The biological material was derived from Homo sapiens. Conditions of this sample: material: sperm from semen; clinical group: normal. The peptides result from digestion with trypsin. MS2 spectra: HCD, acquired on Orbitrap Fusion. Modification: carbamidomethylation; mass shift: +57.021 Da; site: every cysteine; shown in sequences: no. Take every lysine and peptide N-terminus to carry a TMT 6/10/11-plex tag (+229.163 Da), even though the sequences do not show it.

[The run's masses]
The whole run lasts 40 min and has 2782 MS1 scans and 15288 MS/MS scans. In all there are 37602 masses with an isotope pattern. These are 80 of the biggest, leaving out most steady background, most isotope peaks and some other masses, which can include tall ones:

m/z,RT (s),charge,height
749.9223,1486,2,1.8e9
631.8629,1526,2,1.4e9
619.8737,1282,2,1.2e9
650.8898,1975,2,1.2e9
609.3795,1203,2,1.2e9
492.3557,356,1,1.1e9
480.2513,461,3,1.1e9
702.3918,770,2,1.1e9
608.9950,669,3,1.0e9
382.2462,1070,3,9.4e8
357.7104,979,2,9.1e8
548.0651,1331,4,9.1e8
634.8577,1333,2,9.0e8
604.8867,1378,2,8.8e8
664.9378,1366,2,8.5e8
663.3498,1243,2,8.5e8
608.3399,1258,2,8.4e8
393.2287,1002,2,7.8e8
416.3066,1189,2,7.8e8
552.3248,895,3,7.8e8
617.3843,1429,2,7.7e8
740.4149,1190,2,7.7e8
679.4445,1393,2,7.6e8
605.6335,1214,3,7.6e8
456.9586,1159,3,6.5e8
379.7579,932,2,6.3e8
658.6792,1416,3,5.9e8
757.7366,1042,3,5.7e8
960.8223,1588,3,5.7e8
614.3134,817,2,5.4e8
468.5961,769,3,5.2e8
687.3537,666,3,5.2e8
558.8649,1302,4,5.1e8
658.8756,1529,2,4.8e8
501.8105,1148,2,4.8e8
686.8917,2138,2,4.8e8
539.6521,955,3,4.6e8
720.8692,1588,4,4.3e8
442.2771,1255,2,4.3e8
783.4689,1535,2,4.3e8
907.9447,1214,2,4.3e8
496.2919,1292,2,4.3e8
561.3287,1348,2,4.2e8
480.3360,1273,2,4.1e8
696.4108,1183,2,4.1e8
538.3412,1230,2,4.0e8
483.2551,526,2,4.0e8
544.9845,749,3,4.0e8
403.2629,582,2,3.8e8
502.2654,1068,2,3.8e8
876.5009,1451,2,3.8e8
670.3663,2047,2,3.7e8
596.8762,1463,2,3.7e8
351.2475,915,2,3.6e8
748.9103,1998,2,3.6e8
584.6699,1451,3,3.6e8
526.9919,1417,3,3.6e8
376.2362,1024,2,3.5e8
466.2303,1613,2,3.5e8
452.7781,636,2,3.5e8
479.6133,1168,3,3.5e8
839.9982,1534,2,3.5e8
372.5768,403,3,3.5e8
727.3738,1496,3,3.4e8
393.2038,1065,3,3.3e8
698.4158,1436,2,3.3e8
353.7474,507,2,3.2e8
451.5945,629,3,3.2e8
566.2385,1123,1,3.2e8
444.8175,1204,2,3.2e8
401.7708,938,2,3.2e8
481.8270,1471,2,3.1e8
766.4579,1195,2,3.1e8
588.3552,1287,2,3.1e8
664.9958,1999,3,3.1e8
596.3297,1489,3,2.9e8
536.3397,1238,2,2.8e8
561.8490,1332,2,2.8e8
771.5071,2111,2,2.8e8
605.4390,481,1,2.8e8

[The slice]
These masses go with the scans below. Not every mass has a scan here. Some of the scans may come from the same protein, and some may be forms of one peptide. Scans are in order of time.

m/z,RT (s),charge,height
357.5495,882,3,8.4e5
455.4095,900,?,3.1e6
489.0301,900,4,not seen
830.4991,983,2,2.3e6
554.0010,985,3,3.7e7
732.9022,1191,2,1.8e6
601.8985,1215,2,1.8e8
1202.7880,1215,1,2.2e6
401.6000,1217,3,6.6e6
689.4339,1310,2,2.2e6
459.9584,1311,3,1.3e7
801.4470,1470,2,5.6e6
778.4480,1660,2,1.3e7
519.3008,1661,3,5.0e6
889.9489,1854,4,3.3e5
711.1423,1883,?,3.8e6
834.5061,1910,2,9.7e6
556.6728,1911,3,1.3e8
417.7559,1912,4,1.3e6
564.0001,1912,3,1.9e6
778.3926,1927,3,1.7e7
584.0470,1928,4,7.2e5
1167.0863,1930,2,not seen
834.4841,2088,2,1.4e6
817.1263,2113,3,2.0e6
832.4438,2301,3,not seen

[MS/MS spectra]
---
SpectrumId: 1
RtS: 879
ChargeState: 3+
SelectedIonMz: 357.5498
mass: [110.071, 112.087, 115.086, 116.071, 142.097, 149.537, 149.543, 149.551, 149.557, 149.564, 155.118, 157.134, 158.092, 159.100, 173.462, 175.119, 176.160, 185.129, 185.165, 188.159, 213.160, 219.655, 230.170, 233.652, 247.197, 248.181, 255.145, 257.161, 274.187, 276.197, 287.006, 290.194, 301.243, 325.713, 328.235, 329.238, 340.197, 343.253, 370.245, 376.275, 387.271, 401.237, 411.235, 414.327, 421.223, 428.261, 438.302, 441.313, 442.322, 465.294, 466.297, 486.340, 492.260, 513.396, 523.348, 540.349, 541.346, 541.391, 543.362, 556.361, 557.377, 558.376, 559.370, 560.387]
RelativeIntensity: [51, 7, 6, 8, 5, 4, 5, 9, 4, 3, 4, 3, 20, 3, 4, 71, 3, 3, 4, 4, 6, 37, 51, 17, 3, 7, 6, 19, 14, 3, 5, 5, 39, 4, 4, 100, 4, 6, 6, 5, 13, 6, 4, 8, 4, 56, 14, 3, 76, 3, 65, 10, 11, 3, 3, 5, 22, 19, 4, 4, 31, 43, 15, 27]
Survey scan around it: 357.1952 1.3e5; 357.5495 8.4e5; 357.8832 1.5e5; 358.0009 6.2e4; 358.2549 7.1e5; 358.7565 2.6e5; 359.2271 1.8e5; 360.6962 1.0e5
Ions assigned: 175.119 [y1]; 274.187 [y2]; 421.223 [y3]; 492.260 [y4]; 329.238 [b1]; 466.297 [b2]; 233.652 [b2++]; 290.194 [b3++]; 325.713 [b4++]; 158.092 [y1-NH3]; 257.161 [y2-NH3]; 428.261 [y4-CH4SO]; 541.346 [y5-CH4SO]; 301.243 [a1]; 438.302 [a2]; 157.134 [LA-CO internal]; 185.129 [LA internal]; 110.071 [imm(H)]; 112.087 [imm(R-NH3)]; 230.170 [intact tag]
Rank 1: VHLAM(+15.99)VR (confidence 99%)
From: Eukaryotic elongation factor 2 kinase (EEF2K, O00418)

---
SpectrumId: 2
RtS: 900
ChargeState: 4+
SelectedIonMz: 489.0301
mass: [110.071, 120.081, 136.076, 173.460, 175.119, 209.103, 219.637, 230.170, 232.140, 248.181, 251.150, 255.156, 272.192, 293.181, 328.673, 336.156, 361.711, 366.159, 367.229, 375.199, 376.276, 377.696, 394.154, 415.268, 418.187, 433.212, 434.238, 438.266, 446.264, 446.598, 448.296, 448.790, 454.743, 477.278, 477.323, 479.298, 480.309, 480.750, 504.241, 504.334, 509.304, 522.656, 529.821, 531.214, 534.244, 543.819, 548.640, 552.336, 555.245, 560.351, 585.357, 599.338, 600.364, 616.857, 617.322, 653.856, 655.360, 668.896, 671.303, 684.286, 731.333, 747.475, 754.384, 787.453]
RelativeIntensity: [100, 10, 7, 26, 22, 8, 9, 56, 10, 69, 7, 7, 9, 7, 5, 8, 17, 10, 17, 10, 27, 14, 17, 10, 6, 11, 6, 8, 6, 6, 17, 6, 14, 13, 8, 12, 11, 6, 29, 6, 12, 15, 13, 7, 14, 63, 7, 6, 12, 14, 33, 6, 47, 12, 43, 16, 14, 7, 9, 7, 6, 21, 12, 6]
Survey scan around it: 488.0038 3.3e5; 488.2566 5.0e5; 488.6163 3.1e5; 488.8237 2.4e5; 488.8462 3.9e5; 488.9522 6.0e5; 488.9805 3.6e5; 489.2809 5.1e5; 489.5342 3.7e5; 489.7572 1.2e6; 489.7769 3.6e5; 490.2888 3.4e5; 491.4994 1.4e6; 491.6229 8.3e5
Ions assigned: 175.119 [y1]; 375.199 [y3]; 504.241 [y4]; 617.322 [y5]; 754.384 [y6]; 377.696 [y6++]; 434.238 [y7++]; 415.268 [b3++]; 479.298 [b4++]; 543.819 [b5++]; 600.364 [b6++]; 668.896 [b7++]; 446.264 [b7+++]; 110.071 [imm(H)]; 230.170 [intact tag]; 446.598 [b7+++ iso1]
Rank 1: NKQQELHLEAER (confidence 99%)
From: Coiled-coil domain-containing protein 150 (CCDC150, Q8NCX0)

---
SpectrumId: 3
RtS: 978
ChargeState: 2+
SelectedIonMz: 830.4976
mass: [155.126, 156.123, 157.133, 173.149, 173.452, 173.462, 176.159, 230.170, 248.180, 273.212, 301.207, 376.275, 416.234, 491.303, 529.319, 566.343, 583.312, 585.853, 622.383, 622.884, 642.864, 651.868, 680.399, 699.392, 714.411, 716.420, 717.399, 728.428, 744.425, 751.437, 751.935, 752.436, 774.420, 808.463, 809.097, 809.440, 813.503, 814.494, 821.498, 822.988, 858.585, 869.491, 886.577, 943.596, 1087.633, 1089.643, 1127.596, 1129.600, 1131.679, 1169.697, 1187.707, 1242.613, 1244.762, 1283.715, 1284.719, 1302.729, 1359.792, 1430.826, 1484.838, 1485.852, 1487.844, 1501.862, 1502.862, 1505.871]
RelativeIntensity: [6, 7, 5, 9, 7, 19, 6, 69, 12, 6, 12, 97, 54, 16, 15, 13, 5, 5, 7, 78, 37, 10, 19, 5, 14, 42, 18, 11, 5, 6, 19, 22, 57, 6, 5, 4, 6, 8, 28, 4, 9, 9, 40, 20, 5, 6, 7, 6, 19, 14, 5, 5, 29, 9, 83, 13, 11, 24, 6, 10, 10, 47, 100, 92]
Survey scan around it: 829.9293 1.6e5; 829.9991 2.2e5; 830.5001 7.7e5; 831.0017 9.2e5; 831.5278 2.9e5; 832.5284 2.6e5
Ions assigned: 376.275 [y1]; 491.303 [y2]; 717.399 [y4]; 774.420 [y5]; 1131.679 [y6]; 566.343 [y6++]; 1244.762 [y7]; 622.884 [y7++]; 1359.792 [y8]; 680.399 [y8++]; 301.207 [b1]; 416.234 [b2]; 529.319 [b3]; 886.577 [b4]; 943.596 [b5]; 1169.697 [b7]; 1284.719 [b8]; 642.864 [b8++]; 699.392 [y4-H2O]; 273.212 [a1]; 858.585 [a4]; 821.498 [precursor-H2O++]; 230.170 [intact tag]
Rank 1: ADIKGPEDK (confidence 99%)
From: ATP synthase F(1) complex subunit gamma, mitochondrial (ATP5F1C, P36542)

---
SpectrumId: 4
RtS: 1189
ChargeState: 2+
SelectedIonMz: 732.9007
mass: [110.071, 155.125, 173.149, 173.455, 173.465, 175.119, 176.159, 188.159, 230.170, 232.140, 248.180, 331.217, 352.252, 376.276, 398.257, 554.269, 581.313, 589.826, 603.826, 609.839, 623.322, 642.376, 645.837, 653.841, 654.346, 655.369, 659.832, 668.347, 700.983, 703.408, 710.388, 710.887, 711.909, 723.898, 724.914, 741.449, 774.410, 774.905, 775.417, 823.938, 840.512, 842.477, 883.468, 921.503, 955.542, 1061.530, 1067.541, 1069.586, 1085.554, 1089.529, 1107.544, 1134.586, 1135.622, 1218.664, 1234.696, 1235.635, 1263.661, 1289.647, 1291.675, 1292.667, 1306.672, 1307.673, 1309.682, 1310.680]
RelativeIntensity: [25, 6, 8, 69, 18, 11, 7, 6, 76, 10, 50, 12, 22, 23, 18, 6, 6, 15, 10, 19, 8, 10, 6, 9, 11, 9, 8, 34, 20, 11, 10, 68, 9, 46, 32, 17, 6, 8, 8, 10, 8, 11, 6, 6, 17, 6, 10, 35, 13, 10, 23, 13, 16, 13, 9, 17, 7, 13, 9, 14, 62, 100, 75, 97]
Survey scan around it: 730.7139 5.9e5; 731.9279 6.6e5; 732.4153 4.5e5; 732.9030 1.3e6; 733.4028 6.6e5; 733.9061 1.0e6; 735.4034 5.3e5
Ions assigned: nothing assigned
Rank 1: unassigned

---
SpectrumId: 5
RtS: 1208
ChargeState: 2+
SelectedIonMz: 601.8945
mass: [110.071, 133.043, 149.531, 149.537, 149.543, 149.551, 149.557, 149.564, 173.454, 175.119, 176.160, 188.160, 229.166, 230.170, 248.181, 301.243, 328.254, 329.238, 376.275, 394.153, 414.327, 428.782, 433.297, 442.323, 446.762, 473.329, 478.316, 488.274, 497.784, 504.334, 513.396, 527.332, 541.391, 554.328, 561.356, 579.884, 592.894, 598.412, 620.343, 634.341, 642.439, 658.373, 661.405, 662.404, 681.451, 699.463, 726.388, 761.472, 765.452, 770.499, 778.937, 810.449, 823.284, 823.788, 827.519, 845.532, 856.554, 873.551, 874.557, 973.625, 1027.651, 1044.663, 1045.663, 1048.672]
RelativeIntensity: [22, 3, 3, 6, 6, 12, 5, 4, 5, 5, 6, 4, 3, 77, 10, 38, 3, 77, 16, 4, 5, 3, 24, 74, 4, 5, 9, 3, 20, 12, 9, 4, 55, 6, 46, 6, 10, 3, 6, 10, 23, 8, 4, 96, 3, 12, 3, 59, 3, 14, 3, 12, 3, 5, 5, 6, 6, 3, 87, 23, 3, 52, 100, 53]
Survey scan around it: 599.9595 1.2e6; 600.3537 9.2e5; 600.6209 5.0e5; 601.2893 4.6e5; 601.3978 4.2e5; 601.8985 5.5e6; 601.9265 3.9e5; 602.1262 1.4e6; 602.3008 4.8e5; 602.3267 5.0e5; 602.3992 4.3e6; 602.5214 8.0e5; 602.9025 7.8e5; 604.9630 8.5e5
Ions assigned: 376.275 [y1]; 433.297 [y2]; 504.334 [y3]; 561.356 [y4]; 662.404 [y5]; 761.472 [y6]; 874.557 [y7]; 329.238 [b1]; 442.323 [b2]; 541.391 [b3]; 642.439 [b4]; 699.463 [b5]; 770.499 [b6]; 827.519 [b7]; 681.451 [b5-H2O]; 301.243 [a1]; 414.327 [a2]; 513.396 [a3]; 592.894 [precursor-H2O++]; 230.170 [intact tag]
Rank 1: VLVTGAGK (confidence 99%)
From: L-xylulose reductase (DCXR, Q7Z4W1)

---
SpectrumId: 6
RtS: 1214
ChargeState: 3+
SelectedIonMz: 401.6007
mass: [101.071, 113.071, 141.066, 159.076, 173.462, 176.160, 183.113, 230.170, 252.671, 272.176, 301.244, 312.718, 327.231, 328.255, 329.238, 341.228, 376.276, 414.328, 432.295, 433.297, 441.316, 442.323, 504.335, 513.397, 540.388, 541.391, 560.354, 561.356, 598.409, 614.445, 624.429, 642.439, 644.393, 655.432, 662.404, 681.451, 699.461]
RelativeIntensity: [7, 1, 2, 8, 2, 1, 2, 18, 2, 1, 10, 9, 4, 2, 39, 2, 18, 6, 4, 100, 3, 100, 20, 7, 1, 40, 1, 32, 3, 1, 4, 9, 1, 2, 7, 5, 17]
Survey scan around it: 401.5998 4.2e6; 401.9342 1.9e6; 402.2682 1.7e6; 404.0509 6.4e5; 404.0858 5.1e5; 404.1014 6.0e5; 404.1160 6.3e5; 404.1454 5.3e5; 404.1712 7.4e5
Same neutral mass as scan 5, at another charge and at about the same time. Shared peaks include scan 5's b3, b4, b5, y1, y2, y3, y4 and y5.
Ions assigned: 376.276 [y1]; 433.297 [y2]; 504.335 [y3]; 252.671 [y3++]; 561.356 [y4]; 662.404 [y5]; 329.238 [b1]; 442.323 [b2]; 541.391 [b3]; 642.439 [b4]; 699.461 [b5]; 644.393 [y5-H2O]; 624.429 [b4-H2O]; 681.451 [b5-H2O]; 301.244 [a1]; 414.328 [a2]; 513.397 [a3]; 614.445 [a4]; 141.066 [TG-H2O internal]; 159.076 [TG internal]; 230.170 [intact tag]
Rank 1: VLVTGAGK (confidence 99%)
From: L-xylulose reductase (DCXR, Q7Z4W1)

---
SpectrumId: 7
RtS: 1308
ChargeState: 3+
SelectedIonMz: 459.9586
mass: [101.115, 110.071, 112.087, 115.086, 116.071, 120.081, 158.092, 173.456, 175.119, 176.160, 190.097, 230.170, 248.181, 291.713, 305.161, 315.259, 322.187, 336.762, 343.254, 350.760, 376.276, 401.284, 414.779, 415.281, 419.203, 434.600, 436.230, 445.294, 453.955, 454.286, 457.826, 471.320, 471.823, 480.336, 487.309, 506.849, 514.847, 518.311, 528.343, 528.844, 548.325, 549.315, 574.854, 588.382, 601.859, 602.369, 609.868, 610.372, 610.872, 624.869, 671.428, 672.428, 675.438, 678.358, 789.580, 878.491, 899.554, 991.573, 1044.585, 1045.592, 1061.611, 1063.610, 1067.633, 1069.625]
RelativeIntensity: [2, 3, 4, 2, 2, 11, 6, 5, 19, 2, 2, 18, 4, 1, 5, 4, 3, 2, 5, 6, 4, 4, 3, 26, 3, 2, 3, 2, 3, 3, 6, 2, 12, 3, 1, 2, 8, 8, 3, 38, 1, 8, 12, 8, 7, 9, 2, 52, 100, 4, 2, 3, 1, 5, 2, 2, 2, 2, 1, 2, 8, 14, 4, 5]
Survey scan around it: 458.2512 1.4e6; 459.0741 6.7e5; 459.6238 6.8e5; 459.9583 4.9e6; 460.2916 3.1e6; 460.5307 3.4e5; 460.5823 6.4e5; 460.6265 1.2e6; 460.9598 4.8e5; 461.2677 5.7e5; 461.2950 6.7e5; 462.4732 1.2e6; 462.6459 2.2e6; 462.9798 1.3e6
Ions assigned: 175.119 [y1]; 322.187 [y2]; 436.230 [y3]; 549.315 [y4]; 678.358 [y5]; 518.311 [y6++]; 343.254 [b1]; 350.760 [b2++]; 415.281 [b3++]; 471.823 [b4++]; 528.844 [b5++]; 158.092 [y1-NH3]; 305.161 [y2-NH3]; 419.203 [y3-NH3]; 315.259 [a1]; 453.955 [precursor-H2O+++]; 454.286 [precursor-NH3+++]; 112.087 [imm(R-NH3)]; 120.081 [imm(F)]; 230.170 [intact tag]
Rank 1: LKEINFR (confidence 99%)
From: Leucine-rich repeat-containing protein 47 (LRRC47, Q8N1G4)

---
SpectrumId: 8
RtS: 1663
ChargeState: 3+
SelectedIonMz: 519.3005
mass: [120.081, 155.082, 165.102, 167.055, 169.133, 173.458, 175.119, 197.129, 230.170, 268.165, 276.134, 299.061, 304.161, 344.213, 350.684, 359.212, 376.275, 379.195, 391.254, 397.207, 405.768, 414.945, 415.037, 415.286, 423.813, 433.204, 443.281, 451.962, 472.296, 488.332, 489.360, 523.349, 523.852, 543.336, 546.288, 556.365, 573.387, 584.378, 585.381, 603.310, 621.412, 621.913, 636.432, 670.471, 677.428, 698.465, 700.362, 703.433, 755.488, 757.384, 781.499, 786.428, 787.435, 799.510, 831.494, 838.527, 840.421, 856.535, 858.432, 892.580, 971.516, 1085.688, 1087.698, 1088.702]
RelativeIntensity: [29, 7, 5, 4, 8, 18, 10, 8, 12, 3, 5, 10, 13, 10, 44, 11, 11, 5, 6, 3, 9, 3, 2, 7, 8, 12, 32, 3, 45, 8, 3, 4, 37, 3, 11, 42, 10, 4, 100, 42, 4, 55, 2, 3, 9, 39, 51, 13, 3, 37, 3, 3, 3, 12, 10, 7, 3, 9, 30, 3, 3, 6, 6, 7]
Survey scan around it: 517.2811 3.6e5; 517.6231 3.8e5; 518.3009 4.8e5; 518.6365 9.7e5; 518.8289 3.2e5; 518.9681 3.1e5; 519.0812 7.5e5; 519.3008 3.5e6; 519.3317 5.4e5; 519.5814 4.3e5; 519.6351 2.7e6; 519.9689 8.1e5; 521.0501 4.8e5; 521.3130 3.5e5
Ions assigned: 175.119 [y1]; 304.161 [y2]; 433.204 [y3]; 546.288 [y4]; 603.310 [y5]; 700.362 [y6]; 350.684 [y6++]; 757.384 [y7]; 379.195 [y7++]; 858.432 [y8]; 971.516 [y9]; 359.212 [b1]; 472.296 [b2]; 585.381 [b3]; 698.465 [b4]; 799.510 [b5]; 856.535 [b6]; 840.421 [y8-H2O]; 781.499 [b5-H2O]; 838.527 [b6-H2O]; 670.471 [a4]; 155.082 [GP internal]; 268.165 [PGL internal]; 397.207 [PGLE internal]; 230.170 [intact tag]
Rank 1: ELLLTGPGLEER (confidence 99%)
From: Leucine-rich repeat-containing protein 47 (LRRC47, Q8N1G4)

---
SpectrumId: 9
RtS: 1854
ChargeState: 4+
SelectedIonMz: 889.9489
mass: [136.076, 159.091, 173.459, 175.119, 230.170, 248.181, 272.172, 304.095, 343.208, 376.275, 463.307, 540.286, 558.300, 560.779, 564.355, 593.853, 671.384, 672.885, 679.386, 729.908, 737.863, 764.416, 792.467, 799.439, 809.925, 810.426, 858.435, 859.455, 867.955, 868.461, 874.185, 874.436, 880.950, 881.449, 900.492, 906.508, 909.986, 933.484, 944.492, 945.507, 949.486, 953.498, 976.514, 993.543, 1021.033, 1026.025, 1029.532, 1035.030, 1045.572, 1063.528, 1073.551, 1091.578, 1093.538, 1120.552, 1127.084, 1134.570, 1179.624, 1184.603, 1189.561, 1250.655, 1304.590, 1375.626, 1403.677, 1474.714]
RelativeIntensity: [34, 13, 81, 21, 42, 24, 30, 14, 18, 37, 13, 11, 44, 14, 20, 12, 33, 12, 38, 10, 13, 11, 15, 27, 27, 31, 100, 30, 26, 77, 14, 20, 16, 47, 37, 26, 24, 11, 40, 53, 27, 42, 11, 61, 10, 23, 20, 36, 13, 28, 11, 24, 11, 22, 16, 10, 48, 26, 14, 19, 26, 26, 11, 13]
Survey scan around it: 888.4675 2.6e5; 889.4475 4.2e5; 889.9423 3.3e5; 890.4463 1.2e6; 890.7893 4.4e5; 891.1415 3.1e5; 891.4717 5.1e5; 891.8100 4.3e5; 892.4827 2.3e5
Ions assigned: 175.119 [y1]; 272.172 [y2]; 343.208 [y3]; 558.300 [y5]; 671.384 [y6]; 799.439 [y7]; 900.492 [y8]; 1029.532 [y9]; 1189.561 [y10]; 1304.590 [y11]; 1375.626 [y12]; 593.853 [b6++]; 672.885 [b8++]; 729.908 [b9++]; 809.925 [b10++]; 859.455 [b11++]; 909.986 [b12++]; 953.498 [b13++]; 1035.030 [b14++]; 1091.578 [b15++]; 1127.084 [b16++]; 1184.603 [b17++]; 540.286 [y5-H2O]; 944.492 [b13-H2O++]; 1026.025 [b14-H2O++]; 136.076 [imm(Y)]; 159.091 [imm(W)]; 230.170 [intact tag]; 810.426 [b10++ iso1]
Rank 1: AWEVNKGTNCVTSYLADCETQLSQAPR (confidence 99%)
From: Fatty-acid amide hydrolase 1 (FAAH, O00519)

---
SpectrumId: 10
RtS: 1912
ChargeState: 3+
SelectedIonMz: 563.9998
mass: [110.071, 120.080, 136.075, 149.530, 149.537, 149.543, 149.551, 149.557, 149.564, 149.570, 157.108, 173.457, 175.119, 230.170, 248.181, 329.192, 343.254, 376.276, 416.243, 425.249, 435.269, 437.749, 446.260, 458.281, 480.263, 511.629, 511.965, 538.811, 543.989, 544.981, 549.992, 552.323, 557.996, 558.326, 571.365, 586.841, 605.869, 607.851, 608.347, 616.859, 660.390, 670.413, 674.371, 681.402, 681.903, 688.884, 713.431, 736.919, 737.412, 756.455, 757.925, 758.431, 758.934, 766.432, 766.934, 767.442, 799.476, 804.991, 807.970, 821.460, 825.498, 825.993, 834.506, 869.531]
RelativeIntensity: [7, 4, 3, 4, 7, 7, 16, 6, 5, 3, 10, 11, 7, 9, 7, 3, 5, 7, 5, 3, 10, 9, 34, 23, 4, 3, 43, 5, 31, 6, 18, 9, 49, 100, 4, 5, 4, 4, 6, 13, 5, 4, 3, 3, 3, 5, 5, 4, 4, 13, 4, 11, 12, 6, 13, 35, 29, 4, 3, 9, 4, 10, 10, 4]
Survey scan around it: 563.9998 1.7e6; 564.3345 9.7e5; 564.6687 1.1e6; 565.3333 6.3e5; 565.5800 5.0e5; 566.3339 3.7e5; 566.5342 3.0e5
Ions assigned: 175.119 [y1]; 329.192 [y3]; 869.531 [y8]; 435.269 [y8++]; 616.859 [y11++]; 674.371 [y12++]; 343.254 [b1]; 458.281 [b2]; 571.365 [b3]; 821.460 [b5]; 681.402 [b10++]; 157.108 [y1-H2O]; 607.851 [y11-H2O++]; 608.347 [y11-NH3++]; 557.996 [precursor-H2O+++]; 558.326 [precursor-NH3+++]; 230.170 [intact tag]; 681.903 [b10++ iso1]
Rank 1: IDILDSALLRPGR plus a sodium ion in place of a proton (+21.982 Da), site not determined (confidence 90%)
From: 26S proteasome regulatory subunit 8 (PSMC5, P62195)

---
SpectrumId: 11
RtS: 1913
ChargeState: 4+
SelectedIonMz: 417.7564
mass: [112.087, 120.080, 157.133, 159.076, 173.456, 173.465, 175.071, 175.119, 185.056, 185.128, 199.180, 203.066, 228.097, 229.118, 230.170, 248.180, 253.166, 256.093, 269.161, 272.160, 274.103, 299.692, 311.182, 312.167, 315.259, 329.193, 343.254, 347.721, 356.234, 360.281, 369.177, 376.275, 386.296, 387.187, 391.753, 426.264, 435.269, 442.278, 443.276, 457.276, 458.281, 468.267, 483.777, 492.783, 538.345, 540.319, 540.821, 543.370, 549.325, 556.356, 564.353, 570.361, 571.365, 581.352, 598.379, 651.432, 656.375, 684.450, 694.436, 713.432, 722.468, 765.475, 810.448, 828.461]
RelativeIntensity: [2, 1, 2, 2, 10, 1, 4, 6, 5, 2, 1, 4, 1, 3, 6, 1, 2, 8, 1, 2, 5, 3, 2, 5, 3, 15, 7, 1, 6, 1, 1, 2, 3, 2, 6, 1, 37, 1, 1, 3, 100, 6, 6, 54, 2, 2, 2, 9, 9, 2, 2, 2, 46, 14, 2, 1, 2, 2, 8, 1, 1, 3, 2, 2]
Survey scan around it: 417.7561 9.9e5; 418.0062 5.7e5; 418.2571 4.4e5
Against scan 10, the neutral mass is about 21.98 Da lighter. Shared peaks include that scan's b1, b2, b3, y1, y3 and y8++.
Ions assigned: 175.119 [y1]; 329.193 [y3]; 598.379 [y5]; 299.692 [y5++]; 356.234 [y6++]; 391.753 [y7++]; 435.269 [y8++]; 492.783 [y9++]; 549.325 [y10++]; 343.254 [b1]; 458.281 [b2]; 571.365 [b3]; 684.450 [b4]; 311.182 [y3-H2O]; 312.167 [y3-NH3]; 468.267 [y4-NH3]; 581.352 [y5-NH3]; 694.436 [y6-NH3]; 347.721 [y6-NH3++]; 765.475 [y7-NH3]; 426.264 [y8-H2O++]; 483.777 [y9-H2O++]; 540.319 [y10-H2O++]; 315.259 [a1]; 543.370 [a3]; 157.133 [AL-CO internal]; 159.076 [SA internal]; 175.071 [DS-CO internal]; 185.056 [DS-H2O internal]; 185.128 [AL internal]; 203.066 [DS internal]; 229.118 [DI internal]; 256.093 [DSA-H2O internal]; 272.160 [SAL internal]; 274.103 [DSA internal]; 387.187 [LDSA internal]; 112.087 [imm(R-NH3)]; 230.170 [intact tag]; 540.821 [y10-H2O++ iso1]
Rank 1: IDILDSALLRPGR (confidence 99%)
From: 26S proteasome regulatory subunit 8 (PSMC5, P62195)

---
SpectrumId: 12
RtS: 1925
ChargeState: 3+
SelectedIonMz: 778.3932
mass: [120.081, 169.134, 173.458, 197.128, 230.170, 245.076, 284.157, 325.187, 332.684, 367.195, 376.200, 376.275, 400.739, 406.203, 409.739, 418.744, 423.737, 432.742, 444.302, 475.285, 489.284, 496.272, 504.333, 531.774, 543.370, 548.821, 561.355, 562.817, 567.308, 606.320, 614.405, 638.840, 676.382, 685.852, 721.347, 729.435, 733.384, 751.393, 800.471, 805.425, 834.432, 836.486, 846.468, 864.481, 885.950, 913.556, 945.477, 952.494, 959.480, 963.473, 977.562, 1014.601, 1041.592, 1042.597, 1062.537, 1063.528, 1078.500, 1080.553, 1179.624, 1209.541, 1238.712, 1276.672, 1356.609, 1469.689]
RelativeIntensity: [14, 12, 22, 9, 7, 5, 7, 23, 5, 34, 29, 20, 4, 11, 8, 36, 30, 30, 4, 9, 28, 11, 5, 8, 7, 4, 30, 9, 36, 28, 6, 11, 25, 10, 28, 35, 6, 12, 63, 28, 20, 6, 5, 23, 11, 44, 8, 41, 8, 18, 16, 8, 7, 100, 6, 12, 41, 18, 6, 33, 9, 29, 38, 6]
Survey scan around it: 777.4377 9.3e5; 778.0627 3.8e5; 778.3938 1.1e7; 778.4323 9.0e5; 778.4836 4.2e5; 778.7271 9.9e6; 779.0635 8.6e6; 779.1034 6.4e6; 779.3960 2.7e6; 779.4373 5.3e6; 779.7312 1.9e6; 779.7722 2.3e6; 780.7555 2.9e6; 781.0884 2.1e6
Ions assigned: 406.203 [y4]; 606.320 [y6]; 721.347 [y7]; 834.432 [y8]; 963.473 [y9]; 1078.500 [y10]; 1209.541 [y11]; 1356.609 [y12]; 1469.689 [y13]; 496.272 [b2]; 567.308 [b3]; 284.157 [b3++]; 332.684 [b4++]; 751.393 [b5]; 376.200 [b5++]; 864.481 [b6]; 432.742 [b6++]; 977.562 [b7]; 489.284 [b7++]; 562.817 [b8++]; 685.852 [b10++]; 733.384 [b5-H2O]; 367.195 [b5-H2O++]; 846.468 [b6-H2O]; 423.737 [b6-H2O++]; 836.486 [a6]; 245.076 [DE internal]; 120.081 [imm(F)]; 230.170 [intact tag]
Rank 1: EHAPSIIFMDEIDSIGSSR (confidence 99%)
From: 26S proteasome regulatory subunit 8 (PSMC5, P62195)

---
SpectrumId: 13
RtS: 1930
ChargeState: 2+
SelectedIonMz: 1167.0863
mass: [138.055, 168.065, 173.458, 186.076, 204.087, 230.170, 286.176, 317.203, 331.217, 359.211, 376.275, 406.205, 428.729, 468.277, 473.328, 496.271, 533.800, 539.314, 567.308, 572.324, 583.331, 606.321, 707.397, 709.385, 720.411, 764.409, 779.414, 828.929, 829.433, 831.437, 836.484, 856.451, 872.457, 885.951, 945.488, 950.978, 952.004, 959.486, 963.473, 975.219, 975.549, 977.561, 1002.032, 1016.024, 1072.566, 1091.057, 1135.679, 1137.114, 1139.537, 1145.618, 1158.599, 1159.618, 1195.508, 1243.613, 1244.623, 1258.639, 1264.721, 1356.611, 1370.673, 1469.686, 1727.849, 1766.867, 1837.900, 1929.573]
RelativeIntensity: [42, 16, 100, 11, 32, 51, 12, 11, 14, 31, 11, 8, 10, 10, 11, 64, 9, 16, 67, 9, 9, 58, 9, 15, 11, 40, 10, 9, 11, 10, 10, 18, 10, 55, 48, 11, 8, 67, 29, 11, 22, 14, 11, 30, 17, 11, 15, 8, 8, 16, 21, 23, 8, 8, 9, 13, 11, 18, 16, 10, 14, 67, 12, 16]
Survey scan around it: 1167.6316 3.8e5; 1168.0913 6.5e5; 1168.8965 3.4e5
Same neutral mass as scan 12, in a different charge state and at about the same time. The peaks in common include that scan's b2, b3, b7, y4, y6, y9, y12 and y13.
Ions assigned: 406.205 [y4]; 606.321 [y6]; 963.473 [y9]; 1356.611 [y12]; 1469.686 [y13]; 1766.867 [y16]; 1837.900 [y17]; 359.211 [b1]; 496.271 [b2]; 567.308 [b3]; 977.561 [b7]; 1727.849 [b13]; 331.217 [a1]; 468.277 [a2]; 539.314 [a3]; 230.170 [intact tag]
Rank 1: EHAPSIIFMDEIDSIGSSR (confidence 90%)
From: 26S proteasome regulatory subunit 8 (PSMC5, P62195)

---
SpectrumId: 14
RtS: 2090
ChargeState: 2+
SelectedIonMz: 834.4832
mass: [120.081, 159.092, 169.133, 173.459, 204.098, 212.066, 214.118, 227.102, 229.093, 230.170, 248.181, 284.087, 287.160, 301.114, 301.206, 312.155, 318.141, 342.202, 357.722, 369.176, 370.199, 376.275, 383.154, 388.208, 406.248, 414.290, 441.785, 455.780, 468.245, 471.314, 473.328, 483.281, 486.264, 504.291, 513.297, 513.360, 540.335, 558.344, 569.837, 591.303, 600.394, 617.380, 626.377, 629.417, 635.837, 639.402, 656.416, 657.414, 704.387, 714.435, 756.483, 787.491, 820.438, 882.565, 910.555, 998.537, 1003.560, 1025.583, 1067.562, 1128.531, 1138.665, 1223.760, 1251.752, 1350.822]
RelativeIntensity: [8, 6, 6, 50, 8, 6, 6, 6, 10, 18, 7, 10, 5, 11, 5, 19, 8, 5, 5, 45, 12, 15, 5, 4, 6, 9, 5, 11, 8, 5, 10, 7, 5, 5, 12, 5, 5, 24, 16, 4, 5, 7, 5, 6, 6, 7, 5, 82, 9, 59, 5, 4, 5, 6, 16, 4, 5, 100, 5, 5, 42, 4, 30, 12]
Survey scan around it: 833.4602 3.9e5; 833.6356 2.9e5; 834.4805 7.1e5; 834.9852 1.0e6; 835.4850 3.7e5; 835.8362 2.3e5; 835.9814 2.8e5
Ions assigned: 204.098 [y2]; 318.141 [y3]; 301.206 [b1]; 414.290 [b2]; 471.314 [b3]; 558.344 [b4]; 657.414 [b5]; 714.435 [b6]; 910.555 [b8]; 1025.583 [b9]; 1138.665 [b10]; 1251.752 [b11]; 1350.822 [b12]; 301.114 [y3-NH3]; 540.335 [b4-H2O]; 639.402 [b5-H2O]; 629.417 [a5]; 882.565 [a8]; 1223.760 [a11]; 214.118 [VN internal]; 229.093 [NN internal]; 312.155 [PVD internal]; 342.202 [DLL internal]; 369.176 [GPVD internal]; 230.170 [intact tag]
Rank 1: ALGSVGPVDLLVNNA (confidence 99%)
From: L-xylulose reductase (DCXR, Q7Z4W1)

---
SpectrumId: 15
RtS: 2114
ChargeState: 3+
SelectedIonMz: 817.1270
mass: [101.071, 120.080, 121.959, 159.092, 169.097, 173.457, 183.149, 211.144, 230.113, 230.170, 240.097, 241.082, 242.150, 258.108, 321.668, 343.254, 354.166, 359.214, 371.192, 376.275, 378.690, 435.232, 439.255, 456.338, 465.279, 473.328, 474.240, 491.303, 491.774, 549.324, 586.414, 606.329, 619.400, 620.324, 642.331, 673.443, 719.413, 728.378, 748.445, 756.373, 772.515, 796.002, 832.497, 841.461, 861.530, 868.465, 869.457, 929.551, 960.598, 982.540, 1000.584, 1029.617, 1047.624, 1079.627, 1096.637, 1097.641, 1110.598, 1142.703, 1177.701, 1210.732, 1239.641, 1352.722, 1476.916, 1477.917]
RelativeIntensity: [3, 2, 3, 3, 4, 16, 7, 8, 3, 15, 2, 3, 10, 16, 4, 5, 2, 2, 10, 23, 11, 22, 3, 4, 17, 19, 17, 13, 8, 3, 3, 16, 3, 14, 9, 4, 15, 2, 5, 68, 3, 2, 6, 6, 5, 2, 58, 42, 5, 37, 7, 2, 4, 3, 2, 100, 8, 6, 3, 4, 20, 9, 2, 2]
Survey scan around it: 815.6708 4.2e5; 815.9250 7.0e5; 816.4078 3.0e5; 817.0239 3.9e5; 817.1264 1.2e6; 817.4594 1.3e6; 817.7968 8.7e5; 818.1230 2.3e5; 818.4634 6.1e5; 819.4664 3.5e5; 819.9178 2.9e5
Ions assigned: 376.275 [y1]; 491.303 [y2]; 606.329 [y3]; 719.413 [y4]; 832.497 [y5]; 929.551 [y6]; 465.279 [y6++]; 1000.584 [y7]; 1097.641 [y8]; 549.324 [y8++]; 1210.732 [y9]; 359.214 [b1]; 474.240 [b2]; 642.331 [b4]; 756.373 [b5]; 869.457 [b6]; 982.540 [b7]; 1110.598 [b8]; 1239.641 [b9]; 1352.722 [b10]; 1079.627 [y8-H2O]; 728.378 [a5]; 841.461 [a6]; 169.097 [PA internal]; 183.149 [LP-CO internal]; 211.144 [LP internal]; 230.113 [QE-CO internal]; 240.097 [QE-H2O internal]; 242.150 [LQ internal]; 258.108 [QE internal]; 371.192 [LQE internal]; 439.255 [PLLD internal]; 101.071 [imm(Q)]; 230.170 [intact tag]
Rank 1: EDPANILQELPAPLLDDK (confidence 99%)
From: Elongator complex protein 4 (ELP4, Q96EB1)
Probably mixed in: LLYELVSIPK, 2+, precursor 817.02. Ions: 456.338 [b2]; 473.328 [y2]; 586.414 [y3]; 619.400 [b3]; 673.443 [y4]; 748.445 [b4]; 772.515 [y5]; 861.530 [b5]; 960.598 [b6]; 1047.624 [b7]; 1177.701 [y8]

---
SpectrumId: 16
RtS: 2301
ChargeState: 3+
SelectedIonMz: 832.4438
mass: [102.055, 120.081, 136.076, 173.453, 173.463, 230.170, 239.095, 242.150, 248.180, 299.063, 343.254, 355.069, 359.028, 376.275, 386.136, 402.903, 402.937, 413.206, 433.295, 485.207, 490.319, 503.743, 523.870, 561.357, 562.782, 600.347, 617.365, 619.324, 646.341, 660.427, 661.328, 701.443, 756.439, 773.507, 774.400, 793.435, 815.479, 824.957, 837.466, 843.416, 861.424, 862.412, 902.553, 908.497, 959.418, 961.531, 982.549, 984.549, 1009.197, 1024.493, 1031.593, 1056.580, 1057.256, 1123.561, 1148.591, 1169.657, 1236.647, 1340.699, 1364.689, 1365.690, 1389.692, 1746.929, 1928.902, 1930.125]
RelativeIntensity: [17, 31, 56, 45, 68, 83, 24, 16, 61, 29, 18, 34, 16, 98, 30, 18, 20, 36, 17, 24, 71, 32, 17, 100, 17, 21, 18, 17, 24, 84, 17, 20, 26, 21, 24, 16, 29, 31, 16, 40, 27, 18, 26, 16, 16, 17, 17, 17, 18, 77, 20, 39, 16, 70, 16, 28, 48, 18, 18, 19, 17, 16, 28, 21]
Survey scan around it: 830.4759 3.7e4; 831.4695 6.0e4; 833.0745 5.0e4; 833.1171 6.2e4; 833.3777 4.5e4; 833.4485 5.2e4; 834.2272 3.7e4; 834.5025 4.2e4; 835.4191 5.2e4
Ions assigned: nothing assigned
Rank 1: no reliable match

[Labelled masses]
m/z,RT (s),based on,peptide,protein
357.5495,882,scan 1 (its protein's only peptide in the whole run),VHLAM(+15.99)VR,EEF2K (rests on one peptide)
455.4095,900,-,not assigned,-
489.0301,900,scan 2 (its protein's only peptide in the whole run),NKQQELHLEAER,CCDC150 (rests on one peptide)
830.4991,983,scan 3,ADIKGPEDK,ATP5F1C
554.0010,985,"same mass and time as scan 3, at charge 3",ADIKGPEDK,ATP5F1C
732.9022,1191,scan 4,not assigned,-
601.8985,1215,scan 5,VLVTGAGK,DCXR
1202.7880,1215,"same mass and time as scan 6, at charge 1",VLVTGAGK,DCXR
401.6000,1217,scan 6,VLVTGAGK,DCXR
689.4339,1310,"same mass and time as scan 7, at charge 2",LKEINFR,LRRC47
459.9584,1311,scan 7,LKEINFR,LRRC47
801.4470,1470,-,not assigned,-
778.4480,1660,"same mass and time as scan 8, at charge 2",ELLLTGPGLEER,LRRC47
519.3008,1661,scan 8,ELLLTGPGLEER,LRRC47
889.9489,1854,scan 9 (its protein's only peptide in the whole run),AWEVNKGTNCVTSYLADCETQLSQAPR,FAAH (rests on one peptide)
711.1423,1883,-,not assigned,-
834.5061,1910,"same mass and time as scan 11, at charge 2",IDILDSALLRPGR,PSMC5
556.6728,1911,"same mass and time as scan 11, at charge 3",IDILDSALLRPGR,PSMC5
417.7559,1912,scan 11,IDILDSALLRPGR,PSMC5
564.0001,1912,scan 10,IDILDSALLRPGR with a sodium ion in place of a proton (+21.982 Da); the site is not settled,PSMC5
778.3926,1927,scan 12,EHAPSIIFMDEIDSIGSSR,PSMC5
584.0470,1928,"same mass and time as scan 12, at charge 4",EHAPSIIFMDEIDSIGSSR,PSMC5
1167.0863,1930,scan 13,EHAPSIIFMDEIDSIGSSR,PSMC5
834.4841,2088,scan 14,ALGSVGPVDLLVNNA,DCXR
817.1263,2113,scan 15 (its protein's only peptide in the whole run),EDPANILQELPAPLLDDK,ELP4 (rests on one peptide)
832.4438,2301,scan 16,not assigned,-

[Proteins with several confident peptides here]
- Scans 5, 6 and 14: 2 peptides of L-xylulose reductase (DCXR, Q7Z4W1). These scans cover residues 10-17 and 70-84 of its 244 residues.
- Scans 7 and 8: 2 peptides of Leucine-rich repeat-containing protein 47 (LRRC47, Q8N1G4). These scans cover residues 23-34 and 227-233 of its 583 residues.
- Scans 10, 11, 12 and 13: 2 peptides of 26S proteasome regulatory subunit 8 (PSMC5, P62195). These scans cover residues 240-258 and 298-310 of its 406 residues.